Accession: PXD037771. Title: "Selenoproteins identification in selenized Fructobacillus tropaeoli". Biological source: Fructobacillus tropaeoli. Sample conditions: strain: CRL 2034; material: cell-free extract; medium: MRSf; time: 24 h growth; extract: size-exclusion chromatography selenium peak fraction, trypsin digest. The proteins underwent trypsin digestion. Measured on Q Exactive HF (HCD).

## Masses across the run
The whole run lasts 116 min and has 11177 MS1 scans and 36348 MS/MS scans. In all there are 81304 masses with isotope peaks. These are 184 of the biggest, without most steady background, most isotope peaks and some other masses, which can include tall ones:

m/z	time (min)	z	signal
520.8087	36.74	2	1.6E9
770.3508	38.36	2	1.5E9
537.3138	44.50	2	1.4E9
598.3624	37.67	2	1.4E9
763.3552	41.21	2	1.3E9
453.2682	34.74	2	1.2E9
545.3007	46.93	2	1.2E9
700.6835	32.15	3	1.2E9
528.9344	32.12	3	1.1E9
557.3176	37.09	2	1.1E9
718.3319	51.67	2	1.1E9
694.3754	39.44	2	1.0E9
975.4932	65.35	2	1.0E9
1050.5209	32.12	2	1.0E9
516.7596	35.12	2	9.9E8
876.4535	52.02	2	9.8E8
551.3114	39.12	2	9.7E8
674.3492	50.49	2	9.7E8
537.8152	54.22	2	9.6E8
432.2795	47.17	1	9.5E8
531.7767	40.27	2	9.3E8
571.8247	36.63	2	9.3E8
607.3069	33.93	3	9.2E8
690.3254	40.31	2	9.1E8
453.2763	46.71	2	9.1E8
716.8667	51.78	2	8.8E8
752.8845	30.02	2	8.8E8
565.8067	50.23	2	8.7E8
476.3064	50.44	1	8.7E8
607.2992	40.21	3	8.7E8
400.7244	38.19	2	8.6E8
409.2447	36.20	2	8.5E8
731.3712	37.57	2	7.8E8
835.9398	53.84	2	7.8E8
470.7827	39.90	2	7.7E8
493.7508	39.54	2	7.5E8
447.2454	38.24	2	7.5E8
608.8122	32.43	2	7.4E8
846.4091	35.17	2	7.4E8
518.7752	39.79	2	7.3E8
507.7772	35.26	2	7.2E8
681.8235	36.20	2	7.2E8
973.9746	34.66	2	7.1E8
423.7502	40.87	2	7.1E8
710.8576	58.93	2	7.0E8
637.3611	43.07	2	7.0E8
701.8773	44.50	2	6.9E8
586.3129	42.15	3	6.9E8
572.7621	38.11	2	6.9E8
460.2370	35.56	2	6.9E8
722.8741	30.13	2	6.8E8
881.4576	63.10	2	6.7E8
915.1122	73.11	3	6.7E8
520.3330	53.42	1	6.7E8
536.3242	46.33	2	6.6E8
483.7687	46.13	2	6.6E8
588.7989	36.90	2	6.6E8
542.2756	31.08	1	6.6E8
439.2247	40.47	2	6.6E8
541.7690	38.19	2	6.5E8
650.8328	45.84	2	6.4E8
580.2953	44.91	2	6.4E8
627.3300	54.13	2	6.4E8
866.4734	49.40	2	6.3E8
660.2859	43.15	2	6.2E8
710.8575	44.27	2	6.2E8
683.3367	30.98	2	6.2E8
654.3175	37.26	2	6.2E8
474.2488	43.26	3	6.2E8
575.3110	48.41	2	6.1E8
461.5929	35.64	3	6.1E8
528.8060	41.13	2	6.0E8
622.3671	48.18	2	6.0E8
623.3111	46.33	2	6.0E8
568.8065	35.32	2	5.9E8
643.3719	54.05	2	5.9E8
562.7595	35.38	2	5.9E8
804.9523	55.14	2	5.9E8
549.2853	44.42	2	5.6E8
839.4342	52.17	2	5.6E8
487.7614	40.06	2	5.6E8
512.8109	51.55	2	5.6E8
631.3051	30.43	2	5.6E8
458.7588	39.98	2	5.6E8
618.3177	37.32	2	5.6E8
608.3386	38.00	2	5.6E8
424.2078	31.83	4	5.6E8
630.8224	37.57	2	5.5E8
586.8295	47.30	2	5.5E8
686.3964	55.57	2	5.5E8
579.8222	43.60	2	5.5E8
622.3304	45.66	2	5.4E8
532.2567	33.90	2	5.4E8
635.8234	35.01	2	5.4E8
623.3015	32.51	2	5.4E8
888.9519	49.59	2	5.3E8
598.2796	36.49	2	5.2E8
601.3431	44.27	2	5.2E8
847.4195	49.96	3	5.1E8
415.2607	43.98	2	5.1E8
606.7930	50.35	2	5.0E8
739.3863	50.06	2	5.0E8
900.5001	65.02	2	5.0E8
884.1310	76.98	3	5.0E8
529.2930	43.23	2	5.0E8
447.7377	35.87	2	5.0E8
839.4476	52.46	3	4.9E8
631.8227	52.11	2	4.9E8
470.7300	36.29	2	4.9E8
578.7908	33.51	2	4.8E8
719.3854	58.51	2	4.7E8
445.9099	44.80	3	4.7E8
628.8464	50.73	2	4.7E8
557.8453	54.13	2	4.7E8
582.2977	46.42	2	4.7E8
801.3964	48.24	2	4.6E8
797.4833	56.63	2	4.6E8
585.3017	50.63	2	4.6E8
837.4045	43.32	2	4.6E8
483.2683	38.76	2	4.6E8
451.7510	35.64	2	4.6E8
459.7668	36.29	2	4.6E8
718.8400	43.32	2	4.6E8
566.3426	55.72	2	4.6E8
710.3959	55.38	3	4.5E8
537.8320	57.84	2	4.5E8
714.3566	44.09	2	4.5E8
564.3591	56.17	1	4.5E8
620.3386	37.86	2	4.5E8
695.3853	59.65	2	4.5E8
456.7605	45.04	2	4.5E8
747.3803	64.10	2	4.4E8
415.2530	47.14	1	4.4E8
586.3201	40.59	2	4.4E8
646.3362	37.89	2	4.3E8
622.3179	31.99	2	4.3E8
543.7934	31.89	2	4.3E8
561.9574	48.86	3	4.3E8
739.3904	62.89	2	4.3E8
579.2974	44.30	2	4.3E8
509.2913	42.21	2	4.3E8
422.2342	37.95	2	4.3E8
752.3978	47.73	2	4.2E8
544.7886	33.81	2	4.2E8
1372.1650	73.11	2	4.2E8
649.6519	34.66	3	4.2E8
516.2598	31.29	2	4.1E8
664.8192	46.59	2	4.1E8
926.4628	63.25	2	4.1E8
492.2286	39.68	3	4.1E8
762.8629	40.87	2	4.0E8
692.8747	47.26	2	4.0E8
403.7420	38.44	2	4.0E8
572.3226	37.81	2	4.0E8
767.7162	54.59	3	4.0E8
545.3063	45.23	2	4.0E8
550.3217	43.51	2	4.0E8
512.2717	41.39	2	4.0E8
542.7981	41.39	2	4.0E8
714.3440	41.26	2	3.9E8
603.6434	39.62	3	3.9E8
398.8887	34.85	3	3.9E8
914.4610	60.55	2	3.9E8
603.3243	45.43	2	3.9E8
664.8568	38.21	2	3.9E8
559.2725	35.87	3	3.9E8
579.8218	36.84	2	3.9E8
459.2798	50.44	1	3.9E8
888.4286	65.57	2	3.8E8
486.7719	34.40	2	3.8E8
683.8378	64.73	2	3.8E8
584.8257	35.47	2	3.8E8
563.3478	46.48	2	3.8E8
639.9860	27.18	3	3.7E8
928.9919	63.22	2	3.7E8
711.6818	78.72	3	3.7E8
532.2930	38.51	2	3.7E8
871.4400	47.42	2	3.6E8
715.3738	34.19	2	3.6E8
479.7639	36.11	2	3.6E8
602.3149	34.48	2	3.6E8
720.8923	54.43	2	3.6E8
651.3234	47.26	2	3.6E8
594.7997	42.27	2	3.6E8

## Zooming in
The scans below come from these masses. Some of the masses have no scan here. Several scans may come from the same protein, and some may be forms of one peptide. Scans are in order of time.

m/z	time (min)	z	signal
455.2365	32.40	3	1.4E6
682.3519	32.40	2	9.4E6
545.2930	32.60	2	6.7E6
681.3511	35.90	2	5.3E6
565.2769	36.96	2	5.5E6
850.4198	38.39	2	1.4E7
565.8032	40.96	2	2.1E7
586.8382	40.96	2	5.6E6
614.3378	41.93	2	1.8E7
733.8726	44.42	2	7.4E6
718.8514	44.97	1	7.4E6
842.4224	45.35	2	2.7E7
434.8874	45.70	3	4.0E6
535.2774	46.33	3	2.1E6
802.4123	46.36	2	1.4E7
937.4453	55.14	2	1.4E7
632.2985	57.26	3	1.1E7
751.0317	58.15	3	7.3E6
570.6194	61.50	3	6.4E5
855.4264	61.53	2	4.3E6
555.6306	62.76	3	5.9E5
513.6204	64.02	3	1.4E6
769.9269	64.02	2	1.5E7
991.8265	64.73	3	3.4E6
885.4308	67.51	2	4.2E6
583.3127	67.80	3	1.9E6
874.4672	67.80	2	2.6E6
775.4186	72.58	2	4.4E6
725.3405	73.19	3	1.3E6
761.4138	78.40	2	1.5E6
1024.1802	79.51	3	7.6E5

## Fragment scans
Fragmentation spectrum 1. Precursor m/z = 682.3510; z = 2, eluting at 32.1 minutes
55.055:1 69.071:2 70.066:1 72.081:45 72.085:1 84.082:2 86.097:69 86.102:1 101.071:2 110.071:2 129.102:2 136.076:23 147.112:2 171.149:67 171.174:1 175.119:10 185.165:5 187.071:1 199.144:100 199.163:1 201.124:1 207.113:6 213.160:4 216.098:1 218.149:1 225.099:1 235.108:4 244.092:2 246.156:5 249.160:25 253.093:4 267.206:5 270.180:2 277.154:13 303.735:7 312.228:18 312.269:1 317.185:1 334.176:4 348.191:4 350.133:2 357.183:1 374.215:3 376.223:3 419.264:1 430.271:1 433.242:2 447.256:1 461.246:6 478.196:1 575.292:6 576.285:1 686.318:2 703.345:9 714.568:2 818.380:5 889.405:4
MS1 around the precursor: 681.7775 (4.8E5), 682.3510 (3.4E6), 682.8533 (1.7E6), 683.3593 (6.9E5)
Top candidate: VVIYADQNSQAR [near certain]
Source protein: Fe-S cluster assembly scaffold protein SufB (SufB) (R53137_KAKDMLNK_01312, A0ABN9YWU3)
Assigned peaks:
  199.144 b2
  86.097 immonium L/I
  171.149 a2
  72.081 immonium V
  249.160 internal IY-CO
  136.076 immonium Y
  312.228 b3
  277.154 internal IY
  175.119 y1
  703.345 y6
  461.246 y4
  575.292 y5
  207.113 internal YA-CO
  246.156 y2
  185.165 internal VI-CO
  818.380 y7
  235.108 internal YA
  348.191 internal IYA
  889.405 y8
  213.160 internal VI
  374.215 y3
  376.223 internal VIY
  244.092 internal DQ
  350.133 internal YAD
  686.318 y6-NH3
  101.071 immonium Q
  216.098 internal SQ
  187.071 internal AD
  478.196 internal YADQ

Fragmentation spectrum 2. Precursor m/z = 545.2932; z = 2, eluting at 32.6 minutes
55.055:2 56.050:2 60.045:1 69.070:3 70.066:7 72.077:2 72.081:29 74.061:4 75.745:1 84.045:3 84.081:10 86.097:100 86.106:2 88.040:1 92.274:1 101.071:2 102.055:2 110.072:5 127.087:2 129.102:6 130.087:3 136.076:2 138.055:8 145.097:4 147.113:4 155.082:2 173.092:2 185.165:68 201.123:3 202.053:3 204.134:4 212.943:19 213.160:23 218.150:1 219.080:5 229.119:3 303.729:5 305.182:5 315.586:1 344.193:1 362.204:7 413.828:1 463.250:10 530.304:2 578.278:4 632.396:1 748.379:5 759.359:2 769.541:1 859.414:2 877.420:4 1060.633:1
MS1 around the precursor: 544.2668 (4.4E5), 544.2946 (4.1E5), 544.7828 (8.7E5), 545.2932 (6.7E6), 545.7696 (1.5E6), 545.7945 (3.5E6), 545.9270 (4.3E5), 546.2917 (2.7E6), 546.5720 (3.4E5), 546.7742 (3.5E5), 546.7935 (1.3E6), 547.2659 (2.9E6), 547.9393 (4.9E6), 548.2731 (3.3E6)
Top candidate: IVEGLDTGTGK [near certain]
Source protein: histidine kinase (FTRO_0080280, A0A3F3H4P3)
Assigned peaks:
  86.097 immonium L/I
  185.165 a2
  72.081 immonium V
  213.160 b2
  84.081 immonium K-NH3
  463.250 y5
  362.204 y4
  129.102 y1-H2O
  748.379 y8
  305.182 y3
  578.278 y6
  877.420 y9
  204.134 y2
  147.113 y1
  74.061 immonium T
  201.123 internal VE-CO
  229.119 internal VE
  130.087 y1-NH3
  84.045 immonium E-H2O
  102.055 immonium E
  859.414 y9-H2O
  344.193 y4-H2O
  88.040 immonium D

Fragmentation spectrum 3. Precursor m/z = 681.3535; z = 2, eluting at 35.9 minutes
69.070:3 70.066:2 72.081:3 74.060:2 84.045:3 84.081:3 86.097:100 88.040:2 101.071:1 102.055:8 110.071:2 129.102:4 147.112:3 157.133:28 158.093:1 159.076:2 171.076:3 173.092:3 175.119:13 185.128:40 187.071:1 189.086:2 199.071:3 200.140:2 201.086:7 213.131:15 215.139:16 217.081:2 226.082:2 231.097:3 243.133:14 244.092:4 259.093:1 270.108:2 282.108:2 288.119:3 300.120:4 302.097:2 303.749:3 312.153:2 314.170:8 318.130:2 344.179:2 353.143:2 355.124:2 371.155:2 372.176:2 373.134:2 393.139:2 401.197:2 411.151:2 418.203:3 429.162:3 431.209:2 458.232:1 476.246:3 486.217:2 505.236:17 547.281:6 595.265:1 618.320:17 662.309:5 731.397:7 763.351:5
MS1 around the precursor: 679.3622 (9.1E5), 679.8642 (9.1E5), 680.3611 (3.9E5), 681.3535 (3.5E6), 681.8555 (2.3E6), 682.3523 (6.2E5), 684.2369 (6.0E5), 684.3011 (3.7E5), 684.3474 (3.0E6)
Top candidate: IAESTEIISNER [very likely]
Source protein: histidine kinase (FTRO_0080280, A0A3F3H4P3)
Assigned peaks:
  86.097 immonium L/I
  185.128 b2
  157.133 a2
  618.320 y5
  505.236 y4
  215.139 internal EI-CO
  243.133 internal EI
  175.119 y1
  314.170 b3
  102.055 immonium E
  731.397 y6
  201.086 internal AE
  300.120 internal EST-H2O
  244.092 internal NE
  418.203 y3
  84.045 immonium E-H2O
  231.097 internal TE
  288.119 internal AES
  173.092 internal AE-CO
  199.071 internal ES-H2O
  171.076 internal ST-H2O
  74.060 immonium T
  344.179 internal TEI
  189.086 internal ST
  217.081 internal ES
  270.108 internal AES-H2O
  318.130 internal EST
  226.082 internal NE-H2O
  158.093 y1-NH3

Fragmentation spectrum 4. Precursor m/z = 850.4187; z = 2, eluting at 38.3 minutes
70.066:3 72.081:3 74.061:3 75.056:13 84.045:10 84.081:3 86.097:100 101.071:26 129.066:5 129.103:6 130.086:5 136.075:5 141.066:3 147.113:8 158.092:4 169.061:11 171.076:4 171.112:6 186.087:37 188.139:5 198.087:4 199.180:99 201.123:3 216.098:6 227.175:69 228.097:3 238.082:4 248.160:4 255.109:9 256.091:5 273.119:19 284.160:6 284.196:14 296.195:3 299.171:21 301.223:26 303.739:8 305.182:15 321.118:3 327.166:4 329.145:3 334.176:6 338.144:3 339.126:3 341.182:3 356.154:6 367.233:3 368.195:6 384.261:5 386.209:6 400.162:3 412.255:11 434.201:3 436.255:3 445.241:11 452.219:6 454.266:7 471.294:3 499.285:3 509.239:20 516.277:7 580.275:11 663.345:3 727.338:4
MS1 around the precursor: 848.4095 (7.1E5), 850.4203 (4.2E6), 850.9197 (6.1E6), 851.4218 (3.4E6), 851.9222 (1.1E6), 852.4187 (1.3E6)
Top candidate: LLGQSTGTGGTFAGM(ox)GTK [near certain]
Source protein: Involved in glycosylation of proteins and lipid IVA (ArnT) (R53137_KAKDMLNK_00794, A0ABN9YUR8)
Assigned peaks:
  86.097 immonium L/I
  199.180 a2
  227.175 b2
  186.087 internal GQ
  101.071 immonium Q
  299.171 internal LGQ
  509.239 y5
  273.119 internal GQS
  305.182 y3
  284.196 b3
  412.255 b4
  580.275 y6
  445.241 y5-CH4SO
  84.045 immonium Q-NH3
  255.109 internal GQS-H2O
  147.113 y1
  516.277 y6-CH4SO
  452.219 y4
  216.098 internal QS
  171.112 internal LG
  129.103 y1-H2O
  129.066 internal AG
  130.086 y1-NH3
  384.261 a4
  248.160 y2
  158.092 internal GQ-CO
  727.338 y7
  198.087 internal QS-H2O
  84.081 immonium K-NH3
  74.061 immonium T
  471.294 a5
  663.345 y7-CH4SO
  499.285 b5

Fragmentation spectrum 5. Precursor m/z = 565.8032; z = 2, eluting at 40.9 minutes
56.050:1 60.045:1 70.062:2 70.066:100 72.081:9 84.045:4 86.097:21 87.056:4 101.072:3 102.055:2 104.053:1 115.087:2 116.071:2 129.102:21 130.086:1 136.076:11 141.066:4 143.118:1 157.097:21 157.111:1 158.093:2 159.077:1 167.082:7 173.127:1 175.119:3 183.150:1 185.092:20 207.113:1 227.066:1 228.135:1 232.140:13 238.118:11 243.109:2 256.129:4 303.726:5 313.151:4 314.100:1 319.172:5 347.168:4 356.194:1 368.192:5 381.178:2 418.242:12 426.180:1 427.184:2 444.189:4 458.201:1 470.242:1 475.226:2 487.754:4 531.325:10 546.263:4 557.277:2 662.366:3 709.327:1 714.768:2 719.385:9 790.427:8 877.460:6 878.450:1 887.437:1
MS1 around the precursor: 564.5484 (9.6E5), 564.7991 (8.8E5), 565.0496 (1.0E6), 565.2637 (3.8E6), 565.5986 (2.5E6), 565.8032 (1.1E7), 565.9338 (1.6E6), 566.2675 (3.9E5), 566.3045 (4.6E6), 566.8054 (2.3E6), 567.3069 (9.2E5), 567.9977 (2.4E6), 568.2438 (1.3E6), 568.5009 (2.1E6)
Top candidate: GVPSAGMIVSGR [near certain]
Source protein: tRNA-binding EMAP/Myf domain (EMAP) (R53137_KAKDMLNK_00566, A0ABM9MRV2)
Assigned peaks:
  70.066 immonium P
  86.097 immonium L/I
  157.097 b2
  129.102 a2
  185.092 internal PS
  232.140 y2
  418.242 y4
  238.118 internal PSA-H2O
  531.325 y5
  719.385 y7
  72.081 immonium V
  790.427 y8
  167.082 internal PS-H2O
  877.460 y9
  319.172 y3
  444.189 internal PSAGM
  313.151 internal PSAG
  256.129 internal PSA
  487.754 y10²⁺
  141.066 internal SA-H2O
  662.366 y6
  175.119 y1
  158.093 y1-NH3
  557.277 internal PSAGMI
  104.053 immonium M
  159.077 internal SA
  60.045 immonium S

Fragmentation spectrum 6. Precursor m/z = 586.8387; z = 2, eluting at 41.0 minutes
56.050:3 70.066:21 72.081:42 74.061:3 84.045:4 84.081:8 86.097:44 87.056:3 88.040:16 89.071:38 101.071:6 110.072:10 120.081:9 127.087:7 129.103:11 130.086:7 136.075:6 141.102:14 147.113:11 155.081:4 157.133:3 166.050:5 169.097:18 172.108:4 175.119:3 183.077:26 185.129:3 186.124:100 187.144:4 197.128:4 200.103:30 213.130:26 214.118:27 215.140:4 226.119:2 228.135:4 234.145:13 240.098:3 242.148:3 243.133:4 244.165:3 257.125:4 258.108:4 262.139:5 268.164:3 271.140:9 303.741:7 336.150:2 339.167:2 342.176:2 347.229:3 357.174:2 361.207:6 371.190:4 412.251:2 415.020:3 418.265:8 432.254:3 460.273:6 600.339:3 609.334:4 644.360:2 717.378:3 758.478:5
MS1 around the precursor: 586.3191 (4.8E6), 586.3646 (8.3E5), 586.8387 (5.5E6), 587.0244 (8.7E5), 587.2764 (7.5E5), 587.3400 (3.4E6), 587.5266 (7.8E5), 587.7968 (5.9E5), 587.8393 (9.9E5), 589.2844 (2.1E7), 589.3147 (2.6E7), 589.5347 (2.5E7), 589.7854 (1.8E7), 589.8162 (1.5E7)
Top candidate: AQGGTGLGLAISK [very likely]
Source protein: histidine kinase (FTRO_0080280, A0A3F3H4P3)
Assigned peaks:
  86.097 immonium L/I
  200.103 b2
  183.077 b2-NH3
  234.145 y2
  147.113 y1
  129.103 y1-H2O
  418.265 y4
  84.081 immonium K-NH3
  130.086 y1-NH3
  101.071 immonium Q
  758.478 y8
  228.135 internal GLG
  84.045 immonium Q-NH3
  172.108 a2
  257.125 b3
  240.098 b3-NH3
  242.148 internal GLA
  347.229 y3
  74.061 immonium T
Looks chimeric with: NVGAIEQVVDK/2 at m/z 586.32, with b2 214.118, y2 262.139, b3 271.140, b4 342.176, y3 361.207, y4 460.273, y6 717.378

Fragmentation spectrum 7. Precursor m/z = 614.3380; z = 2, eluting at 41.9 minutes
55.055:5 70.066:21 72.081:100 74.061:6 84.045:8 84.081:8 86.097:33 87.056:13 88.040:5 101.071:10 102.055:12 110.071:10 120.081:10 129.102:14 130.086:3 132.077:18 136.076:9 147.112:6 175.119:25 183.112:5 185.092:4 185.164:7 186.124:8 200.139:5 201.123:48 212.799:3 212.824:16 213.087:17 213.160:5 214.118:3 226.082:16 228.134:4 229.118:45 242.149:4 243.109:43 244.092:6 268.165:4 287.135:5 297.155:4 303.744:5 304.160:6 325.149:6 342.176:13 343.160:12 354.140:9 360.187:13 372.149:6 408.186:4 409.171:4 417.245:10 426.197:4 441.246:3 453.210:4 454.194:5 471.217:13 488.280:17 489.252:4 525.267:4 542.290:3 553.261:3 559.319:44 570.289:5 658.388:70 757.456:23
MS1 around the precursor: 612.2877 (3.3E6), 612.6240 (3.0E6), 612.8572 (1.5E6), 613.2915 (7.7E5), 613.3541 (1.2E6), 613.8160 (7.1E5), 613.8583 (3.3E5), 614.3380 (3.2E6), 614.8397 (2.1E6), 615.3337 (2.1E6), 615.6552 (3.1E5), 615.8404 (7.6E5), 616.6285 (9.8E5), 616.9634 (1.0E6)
Top candidate: VENQVVAAIER [near certain]
Source protein: Fe-S cluster assembly scaffold protein SufB (SufB) (R53137_KAKDMLNK_01312, A0ABN9YWU3)
Assigned peaks:
  72.081 immonium V
  658.388 y6
  201.123 a2
  229.118 b2
  559.319 y5
  243.109 internal NQ
  86.097 immonium L/I
  175.119 y1
  757.456 y7
  488.280 y4
  226.082 internal EN-H2O
  87.056 immonium N
  471.217 b4
  342.176 internal NQV
  102.055 immonium E
  343.160 b3
  417.245 y3
  101.071 immonium Q
  354.140 internal ENQ-H2O
  84.045 immonium E-H2O
  304.160 y2
  372.149 internal ENQ
  325.149 b3-H2O
  244.092 internal EN
  454.194 b4-NH3
  570.289 b5
  200.139 internal QV-CO
  287.135 y2-NH3
  228.134 internal QV
  453.210 b4-H2O
  242.149 internal VAA
  542.290 y5-NH3
  441.246 internal NQVV
  553.261 b5-NH3

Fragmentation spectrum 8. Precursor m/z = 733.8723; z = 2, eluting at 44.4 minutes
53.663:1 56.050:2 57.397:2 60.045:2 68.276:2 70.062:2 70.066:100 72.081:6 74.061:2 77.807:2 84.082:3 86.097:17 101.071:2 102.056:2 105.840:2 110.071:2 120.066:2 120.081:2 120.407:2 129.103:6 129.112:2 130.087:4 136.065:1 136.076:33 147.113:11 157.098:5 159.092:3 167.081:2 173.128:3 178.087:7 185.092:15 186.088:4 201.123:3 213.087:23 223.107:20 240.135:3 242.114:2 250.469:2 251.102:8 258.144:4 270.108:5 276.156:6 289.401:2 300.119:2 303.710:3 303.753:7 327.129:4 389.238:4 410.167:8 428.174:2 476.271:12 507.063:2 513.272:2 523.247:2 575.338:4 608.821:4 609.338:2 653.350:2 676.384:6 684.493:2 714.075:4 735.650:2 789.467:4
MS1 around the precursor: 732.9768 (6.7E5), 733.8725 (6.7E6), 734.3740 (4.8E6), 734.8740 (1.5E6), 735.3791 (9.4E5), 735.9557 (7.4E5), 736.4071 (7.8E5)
Top candidate: YSPDGGTITVSLEK [near certain]
Source protein: histidine kinase (FTRO_0080280, A0A3F3H4P3)
Assigned peaks:
  70.066 immonium P
  136.076 immonium Y
  213.087 internal PD
  223.107 a2
  86.097 immonium L/I
  185.092 internal SP
  476.271 y4
  147.113 y1
  251.102 b2
  676.384 y6
  72.081 immonium V
  129.103 y1-H2O
  276.156 y2
  270.108 internal PDG
  157.098 internal SP-CO
  130.087 y1-NH3
  258.144 y2-H2O
  608.821 y12²⁺
  789.467 y7
  575.338 y5
  389.238 y3
  327.129 internal PDGG
  173.128 internal TV-CO
  201.123 internal TV
  84.082 immonium K-NH3
  102.056 immonium E
  74.061 immonium T
  428.174 internal PDGGT
  300.119 internal SPD
  167.081 internal SP-H2O
  60.045 immonium S

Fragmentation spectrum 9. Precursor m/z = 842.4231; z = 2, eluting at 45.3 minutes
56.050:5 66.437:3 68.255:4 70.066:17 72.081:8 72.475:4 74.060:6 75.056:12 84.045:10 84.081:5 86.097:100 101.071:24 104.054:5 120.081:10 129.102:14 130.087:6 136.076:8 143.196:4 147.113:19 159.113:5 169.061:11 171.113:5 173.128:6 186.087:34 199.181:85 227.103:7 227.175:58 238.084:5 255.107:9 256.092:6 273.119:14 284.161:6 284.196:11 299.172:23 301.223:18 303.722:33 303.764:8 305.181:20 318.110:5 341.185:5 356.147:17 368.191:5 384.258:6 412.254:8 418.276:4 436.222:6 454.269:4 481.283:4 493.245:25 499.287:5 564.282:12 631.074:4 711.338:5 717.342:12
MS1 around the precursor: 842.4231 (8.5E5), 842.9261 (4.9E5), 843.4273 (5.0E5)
Relative to scan 4, this peptide measures about 15.99 Da lighter. Recurring here: scan 4's b2, b3, b4, b5, y1 and y3. Moved by the same mass: scan 4's y4 to 436.222, y5 to 493.245, y6 to 564.282.
Top candidate: LLGQSTGTGGTFAGMGTK [near certain]
Source protein: Involved in glycosylation of proteins and lipid IVA (ArnT) (R53137_KAKDMLNK_00794, A0ABN9YUR8)
Assigned peaks:
  86.097 immonium L/I
  199.181 a2
  227.175 b2
  186.087 internal GQ
  493.245 y5
  101.071 immonium Q
  299.172 internal LGQ
  305.181 y3
  147.113 y1
  273.119 internal GQS
  129.102 y1-H2O
  564.282 y6
  284.196 b3
  120.081 immonium F
  84.045 immonium Q-NH3
  255.107 internal GQS-H2O
  412.254 b4
  384.258 a4
  436.222 y4
  74.060 immonium T
  130.087 y1-NH3
  171.113 internal LG
  104.054 immonium M
  499.287 b5
  84.081 immonium K-NH3
  481.283 b5-H2O

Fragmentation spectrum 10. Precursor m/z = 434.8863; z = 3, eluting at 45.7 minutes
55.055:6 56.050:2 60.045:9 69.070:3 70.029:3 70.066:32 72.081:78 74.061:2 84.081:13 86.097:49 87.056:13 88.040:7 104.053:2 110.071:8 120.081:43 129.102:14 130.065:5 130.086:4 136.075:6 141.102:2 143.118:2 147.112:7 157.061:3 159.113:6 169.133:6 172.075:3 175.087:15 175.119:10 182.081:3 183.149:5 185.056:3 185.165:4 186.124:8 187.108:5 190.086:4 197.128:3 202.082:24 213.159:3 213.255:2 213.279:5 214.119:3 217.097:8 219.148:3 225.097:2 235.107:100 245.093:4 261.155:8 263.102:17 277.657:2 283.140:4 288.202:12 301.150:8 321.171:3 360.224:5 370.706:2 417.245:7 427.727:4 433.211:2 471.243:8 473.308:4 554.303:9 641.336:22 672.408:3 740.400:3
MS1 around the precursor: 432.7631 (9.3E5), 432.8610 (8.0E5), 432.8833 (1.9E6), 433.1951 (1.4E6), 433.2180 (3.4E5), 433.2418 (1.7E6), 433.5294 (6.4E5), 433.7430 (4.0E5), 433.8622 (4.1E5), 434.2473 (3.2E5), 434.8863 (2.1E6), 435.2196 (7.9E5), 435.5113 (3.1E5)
Top candidate: DFVSNVSHELR [near certain]
Source protein: histidine kinase (FTRO_0080280, A0A3F3H4P3)
Assigned peaks:
  235.107 a2
  72.081 immonium V
  86.097 immonium L/I
  120.081 immonium F
  202.082 internal SN
  641.336 y5
  263.102 b2
  87.056 immonium N
  288.202 y2
  175.119 y1
  554.303 y4
  60.045 immonium S
  301.150 internal VSN
  110.071 immonium H
  471.243 y8²⁺
  186.124 internal NV-CO
  88.040 a1
  417.245 y3
  159.113 internal VS-CO
  187.108 internal VS
  283.140 internal VSN-H2O
  427.727 y7²⁺
  245.093 b2-H2O
  740.400 y6
  321.171 y5²⁺
  214.119 internal NV
  277.657 y4²⁺
  370.706 y6²⁺
  225.097 internal SH

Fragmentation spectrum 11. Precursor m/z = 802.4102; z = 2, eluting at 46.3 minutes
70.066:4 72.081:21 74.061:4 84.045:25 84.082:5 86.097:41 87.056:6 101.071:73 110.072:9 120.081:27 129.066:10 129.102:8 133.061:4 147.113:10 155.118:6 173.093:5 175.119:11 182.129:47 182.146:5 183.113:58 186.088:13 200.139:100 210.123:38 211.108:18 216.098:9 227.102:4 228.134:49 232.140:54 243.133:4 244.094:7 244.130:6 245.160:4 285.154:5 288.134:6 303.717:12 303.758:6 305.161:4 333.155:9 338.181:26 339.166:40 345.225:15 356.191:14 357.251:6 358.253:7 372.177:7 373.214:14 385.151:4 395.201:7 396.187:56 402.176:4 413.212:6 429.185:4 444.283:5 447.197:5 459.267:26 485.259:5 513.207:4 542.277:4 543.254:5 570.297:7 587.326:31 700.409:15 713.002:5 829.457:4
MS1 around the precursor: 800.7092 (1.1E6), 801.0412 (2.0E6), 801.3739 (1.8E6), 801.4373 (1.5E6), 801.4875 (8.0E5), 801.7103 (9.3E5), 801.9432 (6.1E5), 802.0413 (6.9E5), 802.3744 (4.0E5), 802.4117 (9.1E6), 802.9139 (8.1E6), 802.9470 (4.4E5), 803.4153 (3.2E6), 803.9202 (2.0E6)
Top candidate: QVQGFNTEIQNIGR [near certain]
Source protein: Fe-S cluster assembly scaffold protein SufB (SufB) (R53137_KAKDMLNK_01312, A0ABN9YWU3)
Assigned peaks:
  200.139 a2
  101.071 a1
  396.187 b4-NH3
  232.140 y2
  228.134 b2
  86.097 immonium L/I
  339.166 b3-NH3
  210.123 b2-H2O
  587.326 y5
  120.081 immonium F
  459.267 y4
  338.181 b3-H2O
  84.045 immonium E-H2O
  72.081 immonium V
  211.108 b2-NH3
  345.225 y3
  700.409 y6
  356.191 b3
  186.088 internal QG
  175.119 y1
  333.155 internal QGF
  216.098 internal NT
  570.297 y5-NH3
  395.201 b4-H2O
  413.212 b4
  87.056 immonium N
  447.197 internal QGFN
  543.254 b5-NH3
  285.154 internal VQG
  829.457 y7
  74.061 immonium T
  243.133 internal EI
  542.277 b5-H2O

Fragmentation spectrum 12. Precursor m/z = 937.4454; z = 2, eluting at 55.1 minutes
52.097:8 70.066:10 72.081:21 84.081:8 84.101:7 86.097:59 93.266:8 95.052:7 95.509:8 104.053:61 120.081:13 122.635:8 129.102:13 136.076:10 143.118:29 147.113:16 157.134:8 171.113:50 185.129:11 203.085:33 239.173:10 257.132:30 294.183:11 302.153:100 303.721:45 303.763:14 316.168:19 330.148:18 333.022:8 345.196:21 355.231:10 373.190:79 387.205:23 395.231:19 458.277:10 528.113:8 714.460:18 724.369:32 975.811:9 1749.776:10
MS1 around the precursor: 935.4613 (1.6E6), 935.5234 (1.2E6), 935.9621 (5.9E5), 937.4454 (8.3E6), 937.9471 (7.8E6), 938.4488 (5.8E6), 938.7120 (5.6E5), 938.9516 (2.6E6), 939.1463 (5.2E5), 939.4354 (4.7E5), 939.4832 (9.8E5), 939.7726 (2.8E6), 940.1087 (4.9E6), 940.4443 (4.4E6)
Top candidate: AVMALGGYNGTDPTMTFK [very likely]
Source protein: Involved in glycosylation of proteins and lipid IVA (ArnT) (R53137_KAKDMLNK_00794, A0ABN9YUR8)
Assigned peaks:
  302.153 b3
  373.190 b4
  104.053 immonium M
  86.097 immonium L/I
  171.113 b2
  203.085 internal MA
  724.369 y6
  143.118 a2
  72.081 immonium V
  345.196 a4
  395.231 y3
  316.168 internal MAL
  330.148 internal PTM
  147.113 y1
  129.102 y1-H2O
  120.081 immonium F
  185.129 internal AL
  294.183 y2
  70.066 immonium P
  136.076 immonium Y
  157.134 internal AL-CO
  84.081 immonium K-NH3

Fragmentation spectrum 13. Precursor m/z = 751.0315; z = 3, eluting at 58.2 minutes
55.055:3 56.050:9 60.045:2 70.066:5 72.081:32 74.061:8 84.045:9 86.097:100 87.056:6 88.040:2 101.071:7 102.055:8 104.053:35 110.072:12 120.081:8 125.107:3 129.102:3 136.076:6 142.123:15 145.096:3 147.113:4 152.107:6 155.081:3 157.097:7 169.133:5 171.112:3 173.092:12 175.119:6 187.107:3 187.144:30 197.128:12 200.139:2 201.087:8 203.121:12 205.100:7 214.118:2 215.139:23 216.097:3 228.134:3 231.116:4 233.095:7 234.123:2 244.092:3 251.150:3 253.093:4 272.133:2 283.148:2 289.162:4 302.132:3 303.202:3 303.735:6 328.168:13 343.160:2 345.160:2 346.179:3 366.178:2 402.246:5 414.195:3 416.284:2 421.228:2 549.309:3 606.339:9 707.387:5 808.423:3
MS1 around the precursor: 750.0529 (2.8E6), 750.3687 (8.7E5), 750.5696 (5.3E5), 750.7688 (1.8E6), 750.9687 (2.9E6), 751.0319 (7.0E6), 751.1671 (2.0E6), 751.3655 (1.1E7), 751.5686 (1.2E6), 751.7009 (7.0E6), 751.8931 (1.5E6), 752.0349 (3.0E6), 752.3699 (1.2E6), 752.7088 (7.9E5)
Top candidate: LTMVNFDHLDQETTGFINR [near certain]
Source protein: a variant or close relative of Fe-S cluster assembly scaffold protein SufB (SufB) (R53137_KAKDMLNK_01312, A0ABN9YWU3)
Assigned peaks:
  86.097 immonium L/I
  104.053 immonium M
  72.081 immonium V
  187.144 a2
  215.139 b2
  328.168 b3-H2O
  197.128 b2-H2O
  203.121 internal MV-CO
  110.072 immonium H
  84.045 immonium E-H2O
  606.339 y5
  74.061 immonium T
  120.081 immonium F
  102.055 immonium E
  101.071 immonium Q
  205.100 internal TM-CO
  233.095 internal TM
  87.056 immonium N
  175.119 y1
  402.246 y3
  707.387 y6
  289.162 y2
  231.116 internal MV
  253.093 internal DH
  228.134 internal IN
  346.179 b3
  244.092 internal DQ
  808.423 y7
  549.309 y4
  251.150 internal HL
  216.097 internal DQ-CO
  366.178 internal DHL
  200.139 internal IN-CO
  214.118 internal VN
  272.133 y2-NH3
  88.040 immonium D
  345.160 internal MVN

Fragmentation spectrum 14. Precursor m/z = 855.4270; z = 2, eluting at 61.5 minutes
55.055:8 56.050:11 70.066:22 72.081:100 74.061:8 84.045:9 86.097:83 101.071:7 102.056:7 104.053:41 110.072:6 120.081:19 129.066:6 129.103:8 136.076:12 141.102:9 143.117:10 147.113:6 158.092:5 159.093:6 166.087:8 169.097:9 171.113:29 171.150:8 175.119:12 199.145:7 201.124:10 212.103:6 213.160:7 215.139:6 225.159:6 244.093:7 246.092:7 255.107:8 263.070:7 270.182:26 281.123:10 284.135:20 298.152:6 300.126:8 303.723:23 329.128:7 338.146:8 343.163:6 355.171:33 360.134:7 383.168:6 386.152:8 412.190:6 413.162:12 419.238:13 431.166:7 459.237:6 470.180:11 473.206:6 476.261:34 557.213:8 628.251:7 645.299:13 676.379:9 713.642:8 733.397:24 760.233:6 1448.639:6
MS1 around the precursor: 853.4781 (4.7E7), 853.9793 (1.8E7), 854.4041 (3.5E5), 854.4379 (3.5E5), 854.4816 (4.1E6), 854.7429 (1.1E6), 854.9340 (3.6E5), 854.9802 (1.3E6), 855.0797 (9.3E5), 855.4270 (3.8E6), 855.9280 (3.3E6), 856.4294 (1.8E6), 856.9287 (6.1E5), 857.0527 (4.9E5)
Top candidate: GGMGGAGSAFAIGSIGPFR [very likely]
Source protein: Involved in glycosylation of proteins and lipid IVA (ArnT) (R53137_KAKDMLNK_00794, A0ABN9YUR8)
Assigned peaks:
  86.097 immonium L/I
  104.053 immonium M
  476.261 y4
  733.397 y7
  70.066 immonium P
  120.081 immonium F
  419.238 y3
  413.162 b6-H2O
  175.119 y1
  470.180 b7-H2O
  676.379 y6
  557.213 b8-H2O
  431.166 b6
  246.092 b3
  628.251 b9-H2O
  360.134 b5
  459.237 y4-NH3
  158.092 y1-NH3

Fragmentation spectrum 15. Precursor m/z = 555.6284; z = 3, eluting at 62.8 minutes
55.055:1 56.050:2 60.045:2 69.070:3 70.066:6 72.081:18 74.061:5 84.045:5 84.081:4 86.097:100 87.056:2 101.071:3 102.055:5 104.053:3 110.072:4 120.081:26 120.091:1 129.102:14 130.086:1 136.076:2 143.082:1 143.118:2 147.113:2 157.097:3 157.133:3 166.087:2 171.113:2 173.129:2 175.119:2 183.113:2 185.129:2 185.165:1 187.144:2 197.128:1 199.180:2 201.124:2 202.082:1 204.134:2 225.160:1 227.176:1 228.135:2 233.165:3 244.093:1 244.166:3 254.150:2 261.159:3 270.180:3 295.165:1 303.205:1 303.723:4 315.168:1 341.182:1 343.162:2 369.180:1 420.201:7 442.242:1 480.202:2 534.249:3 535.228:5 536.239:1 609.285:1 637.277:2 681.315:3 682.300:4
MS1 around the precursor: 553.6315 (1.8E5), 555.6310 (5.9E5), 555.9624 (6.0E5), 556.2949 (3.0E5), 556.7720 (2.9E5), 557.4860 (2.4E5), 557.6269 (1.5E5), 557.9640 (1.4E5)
Top candidate: no confident match

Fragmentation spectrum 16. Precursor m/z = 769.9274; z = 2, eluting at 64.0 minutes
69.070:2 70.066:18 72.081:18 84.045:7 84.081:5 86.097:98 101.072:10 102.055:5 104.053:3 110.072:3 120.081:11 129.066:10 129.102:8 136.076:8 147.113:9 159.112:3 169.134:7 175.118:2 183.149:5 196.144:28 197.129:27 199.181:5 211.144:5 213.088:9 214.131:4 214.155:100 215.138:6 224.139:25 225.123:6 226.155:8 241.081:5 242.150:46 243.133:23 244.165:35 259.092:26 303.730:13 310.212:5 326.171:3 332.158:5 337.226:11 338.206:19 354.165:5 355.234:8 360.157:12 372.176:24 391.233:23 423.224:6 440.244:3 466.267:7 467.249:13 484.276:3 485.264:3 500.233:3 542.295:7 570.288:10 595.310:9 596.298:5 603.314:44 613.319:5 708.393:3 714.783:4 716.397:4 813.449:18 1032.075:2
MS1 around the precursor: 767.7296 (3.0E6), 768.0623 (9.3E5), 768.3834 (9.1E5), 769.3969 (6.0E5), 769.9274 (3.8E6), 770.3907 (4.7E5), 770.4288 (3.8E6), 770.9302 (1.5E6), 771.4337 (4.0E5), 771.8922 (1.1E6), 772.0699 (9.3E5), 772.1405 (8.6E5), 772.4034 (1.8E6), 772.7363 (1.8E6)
Top candidate: QIIEELPLPDFPK [near certain]
Source protein: Fe-S cluster assembly scaffold protein SufB (SufB) (R53137_KAKDMLNK_01312, A0ABN9YWU3)
Assigned peaks:
  214.155 a2
  86.097 immonium L/I
  242.150 b2
  603.314 y5
  244.165 y2
  259.092 internal EE
  224.139 b2-H2O
  372.176 internal IEE
  243.133 internal IE
  391.233 y3
  338.206 b3-NH3
  70.066 immonium P
  813.449 y7
  467.249 b4-NH3
  360.157 internal PDF
  120.081 immonium F
  337.226 b3-H2O
  570.288 internal PLPDF
  101.072 a1
  595.310 b5-H2O
  213.088 internal PD
  147.113 y1
  355.234 b3
  129.102 y1-H2O
  226.155 y2-H2O
  84.045 immonium E-H2O
  466.267 b4-H2O
  215.138 internal IE-CO
  225.123 b2-NH3
  423.224 internal PLPD
  354.165 internal IEE-H2O
  211.144 internal LP
  596.298 b5-NH3
  613.319 b5
  102.055 immonium E
  241.081 internal EE-H2O
  84.081 immonium K-NH3
  183.149 internal LP-CO
  716.397 y6
  484.276 b4
  326.171 internal LPD
  708.393 b6-H2O

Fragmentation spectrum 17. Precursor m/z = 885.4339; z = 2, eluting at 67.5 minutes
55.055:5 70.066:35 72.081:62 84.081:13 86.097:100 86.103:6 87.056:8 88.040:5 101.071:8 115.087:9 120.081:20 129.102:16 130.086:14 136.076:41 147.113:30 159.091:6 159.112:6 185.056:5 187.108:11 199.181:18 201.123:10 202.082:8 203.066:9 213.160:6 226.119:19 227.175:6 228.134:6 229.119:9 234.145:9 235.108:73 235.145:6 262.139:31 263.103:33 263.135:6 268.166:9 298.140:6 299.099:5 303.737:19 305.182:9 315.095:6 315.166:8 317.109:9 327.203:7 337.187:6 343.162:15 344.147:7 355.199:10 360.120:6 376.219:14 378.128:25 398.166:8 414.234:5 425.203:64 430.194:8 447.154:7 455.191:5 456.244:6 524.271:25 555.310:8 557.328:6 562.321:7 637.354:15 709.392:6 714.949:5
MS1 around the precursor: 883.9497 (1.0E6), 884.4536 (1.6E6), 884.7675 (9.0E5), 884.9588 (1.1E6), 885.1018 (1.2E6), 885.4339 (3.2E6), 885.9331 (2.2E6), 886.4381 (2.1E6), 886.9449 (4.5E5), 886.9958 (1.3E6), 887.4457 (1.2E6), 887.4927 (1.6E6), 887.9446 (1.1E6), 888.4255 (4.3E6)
Top candidate: DFDSNLVENVLVYDK [near certain]
Source protein: histidine kinase (FTRO_0080280, A0A3F3H4P3)
Assigned peaks:
  86.097 immonium L/I
  235.108 a2
  425.203 y3
  72.081 immonium V
  136.076 immonium Y
  263.103 b2
  262.139 y2
  147.113 y1
  524.271 y4
  378.128 b3
  120.081 immonium F
  129.102 y1-H2O
  637.354 y5
  343.162 internal VEN
  130.086 y1-NH3
  84.081 immonium K-NH3
  201.123 internal VE-CO
  317.109 internal DSN
  229.119 internal VE
  203.066 internal DS
  202.082 internal SN
  430.194 internal DSNL
  315.166 internal SNL
  87.056 immonium N
  327.203 internal NLV
  447.154 b4-H2O
  456.244 internal NLVE
  360.120 b3-H2O
  228.134 internal NL
  213.160 internal LV
  414.234 internal SNLV
  88.040 a1
  185.056 internal DS-H2O
  299.099 internal DSN-H2O

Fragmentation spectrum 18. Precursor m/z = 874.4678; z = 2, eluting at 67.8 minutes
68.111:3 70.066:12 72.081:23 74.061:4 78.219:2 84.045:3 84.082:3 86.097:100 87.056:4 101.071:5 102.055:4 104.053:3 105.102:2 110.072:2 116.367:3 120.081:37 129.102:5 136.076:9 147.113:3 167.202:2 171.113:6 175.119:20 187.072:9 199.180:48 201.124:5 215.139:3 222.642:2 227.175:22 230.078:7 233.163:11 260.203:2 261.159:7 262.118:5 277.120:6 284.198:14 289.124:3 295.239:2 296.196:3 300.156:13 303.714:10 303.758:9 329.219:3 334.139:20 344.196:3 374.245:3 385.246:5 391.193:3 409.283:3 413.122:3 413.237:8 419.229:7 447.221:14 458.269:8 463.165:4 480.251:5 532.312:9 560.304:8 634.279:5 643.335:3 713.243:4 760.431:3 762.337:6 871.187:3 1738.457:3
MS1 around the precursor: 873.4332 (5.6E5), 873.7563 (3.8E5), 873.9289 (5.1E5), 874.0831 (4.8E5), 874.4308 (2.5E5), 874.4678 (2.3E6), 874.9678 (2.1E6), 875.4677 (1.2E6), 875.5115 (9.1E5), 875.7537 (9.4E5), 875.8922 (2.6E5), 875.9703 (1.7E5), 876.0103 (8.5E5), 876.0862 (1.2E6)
Top candidate: ILGEFLTVIQNETDR [near certain]
Source protein: histidine kinase (FTRO_0080280, A0A3F3H4P3)
Assigned peaks:
  86.097 immonium L/I
  199.180 a2
  120.081 immonium F
  72.081 immonium V
  227.175 b2
  334.139 internal GEF
  175.119 y1
  447.221 internal LGEF
  284.198 b3
  300.156 internal LGE
  233.163 internal FL-CO
  187.072 internal GE
  532.312 a5
  560.304 b5
  413.237 b4
  261.159 internal FL
  762.337 y6
  171.113 internal LG
  277.120 internal EF
  385.246 a4
  201.124 internal TV
  634.279 y5
  101.071 immonium Q
  87.056 immonium N
  102.055 immonium E
  74.061 immonium T
  391.193 y3
  215.139 internal LT
  84.045 immonium E-H2O

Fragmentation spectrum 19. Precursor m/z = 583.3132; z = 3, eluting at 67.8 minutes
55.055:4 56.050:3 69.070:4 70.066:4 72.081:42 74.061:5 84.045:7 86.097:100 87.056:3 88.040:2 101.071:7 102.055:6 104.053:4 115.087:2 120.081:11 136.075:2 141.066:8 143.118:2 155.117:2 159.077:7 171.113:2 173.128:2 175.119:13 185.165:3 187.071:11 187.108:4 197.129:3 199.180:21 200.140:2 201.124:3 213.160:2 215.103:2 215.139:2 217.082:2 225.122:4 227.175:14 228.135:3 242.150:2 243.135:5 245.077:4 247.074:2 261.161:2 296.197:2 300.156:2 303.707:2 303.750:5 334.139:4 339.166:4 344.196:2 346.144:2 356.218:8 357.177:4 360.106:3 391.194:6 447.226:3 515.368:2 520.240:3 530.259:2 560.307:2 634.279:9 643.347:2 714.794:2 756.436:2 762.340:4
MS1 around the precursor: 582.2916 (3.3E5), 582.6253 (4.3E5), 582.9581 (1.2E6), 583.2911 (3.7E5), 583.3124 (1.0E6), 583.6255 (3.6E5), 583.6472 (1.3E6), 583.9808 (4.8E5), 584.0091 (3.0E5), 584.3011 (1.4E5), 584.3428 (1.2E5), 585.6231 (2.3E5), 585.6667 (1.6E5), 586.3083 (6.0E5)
Same neutral mass as scan 18, at another charge and at about the same time. Recurring here: that scan's b2, b5, y1, y3, y5 and y6.
Top candidate: ILGEFLTVIQNETDR [near certain]
Source protein: histidine kinase (FTRO_0080280, A0A3F3H4P3)
Assigned peaks:
  86.097 immonium L/I
  72.081 immonium V
  199.180 a2
  227.175 b2
  175.119 y1
  120.081 immonium F
  187.071 internal GE
  634.279 y5
  159.077 internal GE-CO
  101.071 immonium Q
  84.045 immonium E-H2O
  102.055 immonium E
  391.194 y3
  74.061 immonium T
  762.340 y6
  334.139 internal GEF
  87.056 immonium N
  185.165 internal VI-CO
  197.129 internal LT-H2O
  447.226 internal LGEF
  520.240 y4
  201.124 internal TV
  215.139 internal LT
  300.156 internal LGE
  173.128 internal TV-CO
  171.113 internal LG
  560.307 b5
  217.082 internal TD
  213.160 internal VI
  756.436 b7-H2O
  242.150 internal IQ
  143.118 internal LG-CO
  261.161 internal FL
  88.040 immonium D

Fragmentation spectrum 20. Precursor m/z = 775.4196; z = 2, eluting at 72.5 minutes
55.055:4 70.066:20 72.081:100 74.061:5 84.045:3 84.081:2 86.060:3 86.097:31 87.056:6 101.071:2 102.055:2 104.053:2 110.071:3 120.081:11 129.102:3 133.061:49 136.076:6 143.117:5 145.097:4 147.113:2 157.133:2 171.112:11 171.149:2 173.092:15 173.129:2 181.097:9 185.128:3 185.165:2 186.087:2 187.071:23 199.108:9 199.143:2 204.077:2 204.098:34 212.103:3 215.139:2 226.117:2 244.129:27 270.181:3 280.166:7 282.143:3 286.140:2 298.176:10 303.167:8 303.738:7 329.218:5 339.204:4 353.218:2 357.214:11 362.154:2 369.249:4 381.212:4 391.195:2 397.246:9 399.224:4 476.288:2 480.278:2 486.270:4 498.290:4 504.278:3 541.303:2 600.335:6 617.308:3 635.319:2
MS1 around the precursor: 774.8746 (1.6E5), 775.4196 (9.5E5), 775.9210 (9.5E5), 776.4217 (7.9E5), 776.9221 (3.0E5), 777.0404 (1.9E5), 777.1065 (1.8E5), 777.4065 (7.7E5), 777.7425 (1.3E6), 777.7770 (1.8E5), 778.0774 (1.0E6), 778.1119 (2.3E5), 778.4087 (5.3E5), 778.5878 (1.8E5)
Top candidate: TAALFMTLTPTVVAN [near certain]
Source protein: Involved in glycosylation of proteins and lipid IVA (ArnT) (R53137_KAKDMLNK_00794, A0ABN9YUR8)
Assigned peaks:
  72.081 immonium V
  133.061 y1
  204.098 y2
  86.097 immonium L/I
  244.129 b3
  187.071 y2-NH3
  70.066 immonium P
  173.092 b2
  120.081 immonium F
  171.112 internal VA
  357.214 b4
  298.176 internal PTV
  181.097 internal TP-H2O
  397.246 internal PTVV
  199.108 internal TP
  303.167 y3
  280.166 internal PTV-H2O
  600.335 y6
  87.056 immonium N
  74.061 a1
  143.117 internal VA-CO
  329.218 a4
  486.270 b5-H2O
  145.097 a2
  399.224 internal TPTV
  339.204 b4-H2O
  504.278 b5
  270.181 internal VVA
  185.128 internal AL
  617.308 b6-H2O
  215.139 internal TL
  199.143 internal VV
  635.319 b6
  286.140 y3-NH3
  157.133 internal AL-CO
  104.053 immonium M
  226.117 b3-H2O
  171.149 internal VV-CO
  476.288 a5
  186.087 y2-H2O

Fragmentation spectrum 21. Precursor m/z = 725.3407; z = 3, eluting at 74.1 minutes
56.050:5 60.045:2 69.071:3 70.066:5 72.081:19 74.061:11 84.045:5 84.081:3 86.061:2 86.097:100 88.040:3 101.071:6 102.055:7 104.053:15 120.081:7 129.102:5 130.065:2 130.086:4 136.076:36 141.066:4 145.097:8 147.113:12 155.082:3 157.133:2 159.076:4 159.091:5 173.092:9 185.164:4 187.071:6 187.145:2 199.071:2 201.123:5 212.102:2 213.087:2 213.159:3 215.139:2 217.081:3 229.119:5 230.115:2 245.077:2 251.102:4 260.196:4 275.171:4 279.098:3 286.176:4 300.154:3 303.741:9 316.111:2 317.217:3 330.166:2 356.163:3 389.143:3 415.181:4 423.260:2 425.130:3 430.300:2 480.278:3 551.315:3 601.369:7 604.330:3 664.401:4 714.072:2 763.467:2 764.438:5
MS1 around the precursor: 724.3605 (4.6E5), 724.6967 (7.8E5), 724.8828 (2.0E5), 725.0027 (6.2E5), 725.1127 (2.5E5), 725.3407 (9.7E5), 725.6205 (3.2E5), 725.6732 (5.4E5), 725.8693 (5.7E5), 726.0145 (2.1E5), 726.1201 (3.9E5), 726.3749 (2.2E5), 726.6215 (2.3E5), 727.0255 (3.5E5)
Top candidate: no confident match

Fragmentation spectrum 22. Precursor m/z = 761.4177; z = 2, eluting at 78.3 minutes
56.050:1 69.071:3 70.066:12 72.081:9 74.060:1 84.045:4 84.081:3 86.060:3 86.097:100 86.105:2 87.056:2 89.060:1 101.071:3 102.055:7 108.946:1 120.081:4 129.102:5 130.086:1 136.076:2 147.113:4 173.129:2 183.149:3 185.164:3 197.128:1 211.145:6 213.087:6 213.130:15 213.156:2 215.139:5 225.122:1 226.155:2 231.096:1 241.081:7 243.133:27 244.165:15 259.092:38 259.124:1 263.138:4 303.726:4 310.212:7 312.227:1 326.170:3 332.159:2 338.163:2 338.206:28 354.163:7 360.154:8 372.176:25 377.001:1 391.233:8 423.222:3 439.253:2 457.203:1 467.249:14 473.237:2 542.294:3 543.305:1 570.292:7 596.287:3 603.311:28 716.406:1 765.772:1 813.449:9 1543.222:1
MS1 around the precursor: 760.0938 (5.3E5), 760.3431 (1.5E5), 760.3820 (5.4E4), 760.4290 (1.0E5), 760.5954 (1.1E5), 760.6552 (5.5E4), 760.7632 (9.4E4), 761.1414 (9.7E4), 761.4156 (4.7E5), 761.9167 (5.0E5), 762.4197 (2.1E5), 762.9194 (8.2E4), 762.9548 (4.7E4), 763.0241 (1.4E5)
Relative to scan 16, this peptide measures about 17.02 Da lighter. The peaks in common include that scan's y1, y2, y3, y5 and y7. Moved by the same mass: that scan's b3 to 338.206, b4 to 467.249, b5 to 596.287.
Top candidate: (pyro)-QIIEELPLPDFPK [near certain]
Source protein: Fe-S cluster assembly scaffold protein SufB (SufB) (R53137_KAKDMLNK_01312, A0ABN9YWU3)
Assigned peaks:
  86.097 immonium L/I
  259.092 internal EE
  338.206 b3
  603.311 y5
  243.133 internal IE
  372.176 internal IEE
  244.165 y2
  467.249 b4
  70.066 immonium P
  813.449 y7
  391.233 y3
  360.154 internal PDF
  241.081 internal EE-H2O
  310.212 a3
  570.292 internal PLPDF
  354.163 internal IEE-H2O
  102.055 immonium E
  213.087 internal PD
  211.145 internal LP
  129.102 y1-H2O
  215.139 internal IE-CO
  84.045 a1
  120.081 immonium F
  147.113 y1
  84.081 immonium K-NH3
  596.287 b5
  183.149 internal LP-CO
  423.222 internal PLPD
  101.071 immonium Q
  326.170 internal LPD
  226.155 y2-H2O
  439.253 a4
  473.237 internal LPDF
  225.122 b2
  197.128 a2
  130.086 y1-NH3
  231.096 internal EE-CO

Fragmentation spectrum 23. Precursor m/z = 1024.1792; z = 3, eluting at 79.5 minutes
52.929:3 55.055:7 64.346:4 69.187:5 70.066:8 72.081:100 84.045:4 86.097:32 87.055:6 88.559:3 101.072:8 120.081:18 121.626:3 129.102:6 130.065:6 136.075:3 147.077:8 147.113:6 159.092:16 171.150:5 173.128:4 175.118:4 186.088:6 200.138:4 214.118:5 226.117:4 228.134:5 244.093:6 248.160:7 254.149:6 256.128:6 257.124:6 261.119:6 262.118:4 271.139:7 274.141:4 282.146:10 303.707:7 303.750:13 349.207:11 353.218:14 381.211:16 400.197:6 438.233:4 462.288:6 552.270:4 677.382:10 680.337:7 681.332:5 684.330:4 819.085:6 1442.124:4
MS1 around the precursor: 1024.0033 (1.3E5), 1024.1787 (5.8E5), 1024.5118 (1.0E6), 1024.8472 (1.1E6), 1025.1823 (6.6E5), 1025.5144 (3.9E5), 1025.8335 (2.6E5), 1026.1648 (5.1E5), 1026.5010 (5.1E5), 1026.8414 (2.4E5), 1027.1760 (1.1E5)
Top candidate: (pyro)-QAVVGNQAEVNWVNAAFNDGNVISQLTTK [very likely]
Source protein: Fe-S cluster assembly scaffold protein SufB (SufB) (R53137_KAKDMLNK_01312, A0ABN9YWU3)
Assigned peaks:
  72.081 immonium V
  86.097 immonium L/I
  120.081 immonium F
  381.211 b4
  159.092 immonium W
  353.218 a4
  349.207 y3
  677.382 y6
  282.146 b3
  101.072 immonium Q
  248.160 y2
  271.139 internal VGN
  680.337 b7
  129.102 y1-H2O
  400.197 internal VNW
  87.055 immonium N
  147.113 y1
  186.088 internal NA
  254.149 a3
  257.124 internal NAA
  462.288 y4
  214.118 internal VN
  438.233 b5
  262.118 internal FN
  552.270 b6
  84.045 a1

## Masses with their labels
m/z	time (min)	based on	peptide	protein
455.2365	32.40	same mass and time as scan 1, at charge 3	VVIYADQNSQAR	Fe-S cluster assembly scaffold protein SufB (SufB) (A0ABN9YWU3)
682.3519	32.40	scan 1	VVIYADQNSQAR	Fe-S cluster assembly scaffold protein SufB (SufB) (A0ABN9YWU3)
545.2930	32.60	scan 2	IVEGLDTGTGK	histidine kinase (A0A3F3H4P3)
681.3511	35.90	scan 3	IAESTEIISNER	histidine kinase (A0A3F3H4P3)
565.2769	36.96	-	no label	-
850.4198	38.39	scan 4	LLGQSTGTGGTFAGM(ox)GTK	Involved in glycosylation of proteins and lipid IVA (ArnT) (A0ABN9YUR8)
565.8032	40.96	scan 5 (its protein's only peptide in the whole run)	GVPSAGMIVSGR	tRNA-binding EMAP/Myf domain (EMAP) (A0ABM9MRV2) (rests on one peptide)
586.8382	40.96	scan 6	AQGGTGLGLAISK	histidine kinase (A0A3F3H4P3)
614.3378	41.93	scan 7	VENQVVAAIER	Fe-S cluster assembly scaffold protein SufB (SufB) (A0ABN9YWU3)
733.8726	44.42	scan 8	YSPDGGTITVSLEK	histidine kinase (A0A3F3H4P3)
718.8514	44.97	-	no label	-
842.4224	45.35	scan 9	LLGQSTGTGGTFAGMGTK	Involved in glycosylation of proteins and lipid IVA (ArnT) (A0ABN9YUR8)
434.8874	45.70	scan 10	DFVSNVSHELR	histidine kinase (A0A3F3H4P3)
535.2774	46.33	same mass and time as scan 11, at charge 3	QVQGFNTEIQNIGR	Fe-S cluster assembly scaffold protein SufB (SufB) (A0ABN9YWU3)
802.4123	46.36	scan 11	QVQGFNTEIQNIGR	Fe-S cluster assembly scaffold protein SufB (SufB) (A0ABN9YWU3)
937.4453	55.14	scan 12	AVMALGGYNGTDPTMTFK	Involved in glycosylation of proteins and lipid IVA (ArnT) (A0ABN9YUR8)
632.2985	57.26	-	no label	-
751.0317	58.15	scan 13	LTMVNFDHLDQETTGFINR	a variant or close relative of Fe-S cluster assembly scaffold protein SufB (SufB) (A0ABN9YWU3)
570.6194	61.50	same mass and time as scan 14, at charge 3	GGMGGAGSAFAIGSIGPFR	Involved in glycosylation of proteins and lipid IVA (ArnT) (A0ABN9YUR8)
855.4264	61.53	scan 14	GGMGGAGSAFAIGSIGPFR	Involved in glycosylation of proteins and lipid IVA (ArnT) (A0ABN9YUR8)
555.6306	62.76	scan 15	no label	-
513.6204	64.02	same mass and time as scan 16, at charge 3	QIIEELPLPDFPK	Fe-S cluster assembly scaffold protein SufB (SufB) (A0ABN9YWU3)
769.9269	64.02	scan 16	QIIEELPLPDFPK	Fe-S cluster assembly scaffold protein SufB (SufB) (A0ABN9YWU3)
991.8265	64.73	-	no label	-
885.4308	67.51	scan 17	DFDSNLVENVLVYDK	histidine kinase (A0A3F3H4P3)
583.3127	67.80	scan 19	ILGEFLTVIQNETDR	histidine kinase (A0A3F3H4P3)
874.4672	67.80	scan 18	ILGEFLTVIQNETDR	histidine kinase (A0A3F3H4P3)
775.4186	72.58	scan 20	TAALFMTLTPTVVAN	Involved in glycosylation of proteins and lipid IVA (ArnT) (A0ABN9YUR8)
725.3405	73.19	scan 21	no label	-
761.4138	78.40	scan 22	(pyro)-QIIEELPLPDFPK	Fe-S cluster assembly scaffold protein SufB (SufB) (A0ABN9YWU3)
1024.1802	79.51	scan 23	(pyro)-QAVVGNQAEVNWVNAAFNDGNVISQLTTK	Fe-S cluster assembly scaffold protein SufB (SufB) (A0ABN9YWU3)

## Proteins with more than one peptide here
- Scans 1, 7, 11, 13, 16, 22 and 23: 6 peptides of Fe-S cluster assembly scaffold protein SufB (SufB) (R53137_KAKDMLNK_01312, A0ABN9YWU3) or of its close relatives.
- Scans 2, 3, 6, 8, 10, 17, 18 and 19: 7 peptides of histidine kinase (FTRO_0080280, A0A3F3H4P3). These scans cover residues 60-70, 82-96, 257-268, 381-391, 414-428, 519-532 and 570-582 of its 625 residues.
- Scans 4, 9, 12, 14 and 20: 4 peptides of Involved in glycosylation of proteins and lipid IVA (ArnT) (R53137_KAKDMLNK_00794, A0ABN9YUR8). These scans cover residues 119-133, 260-277, 374-392 and 639-656 of its 754 residues.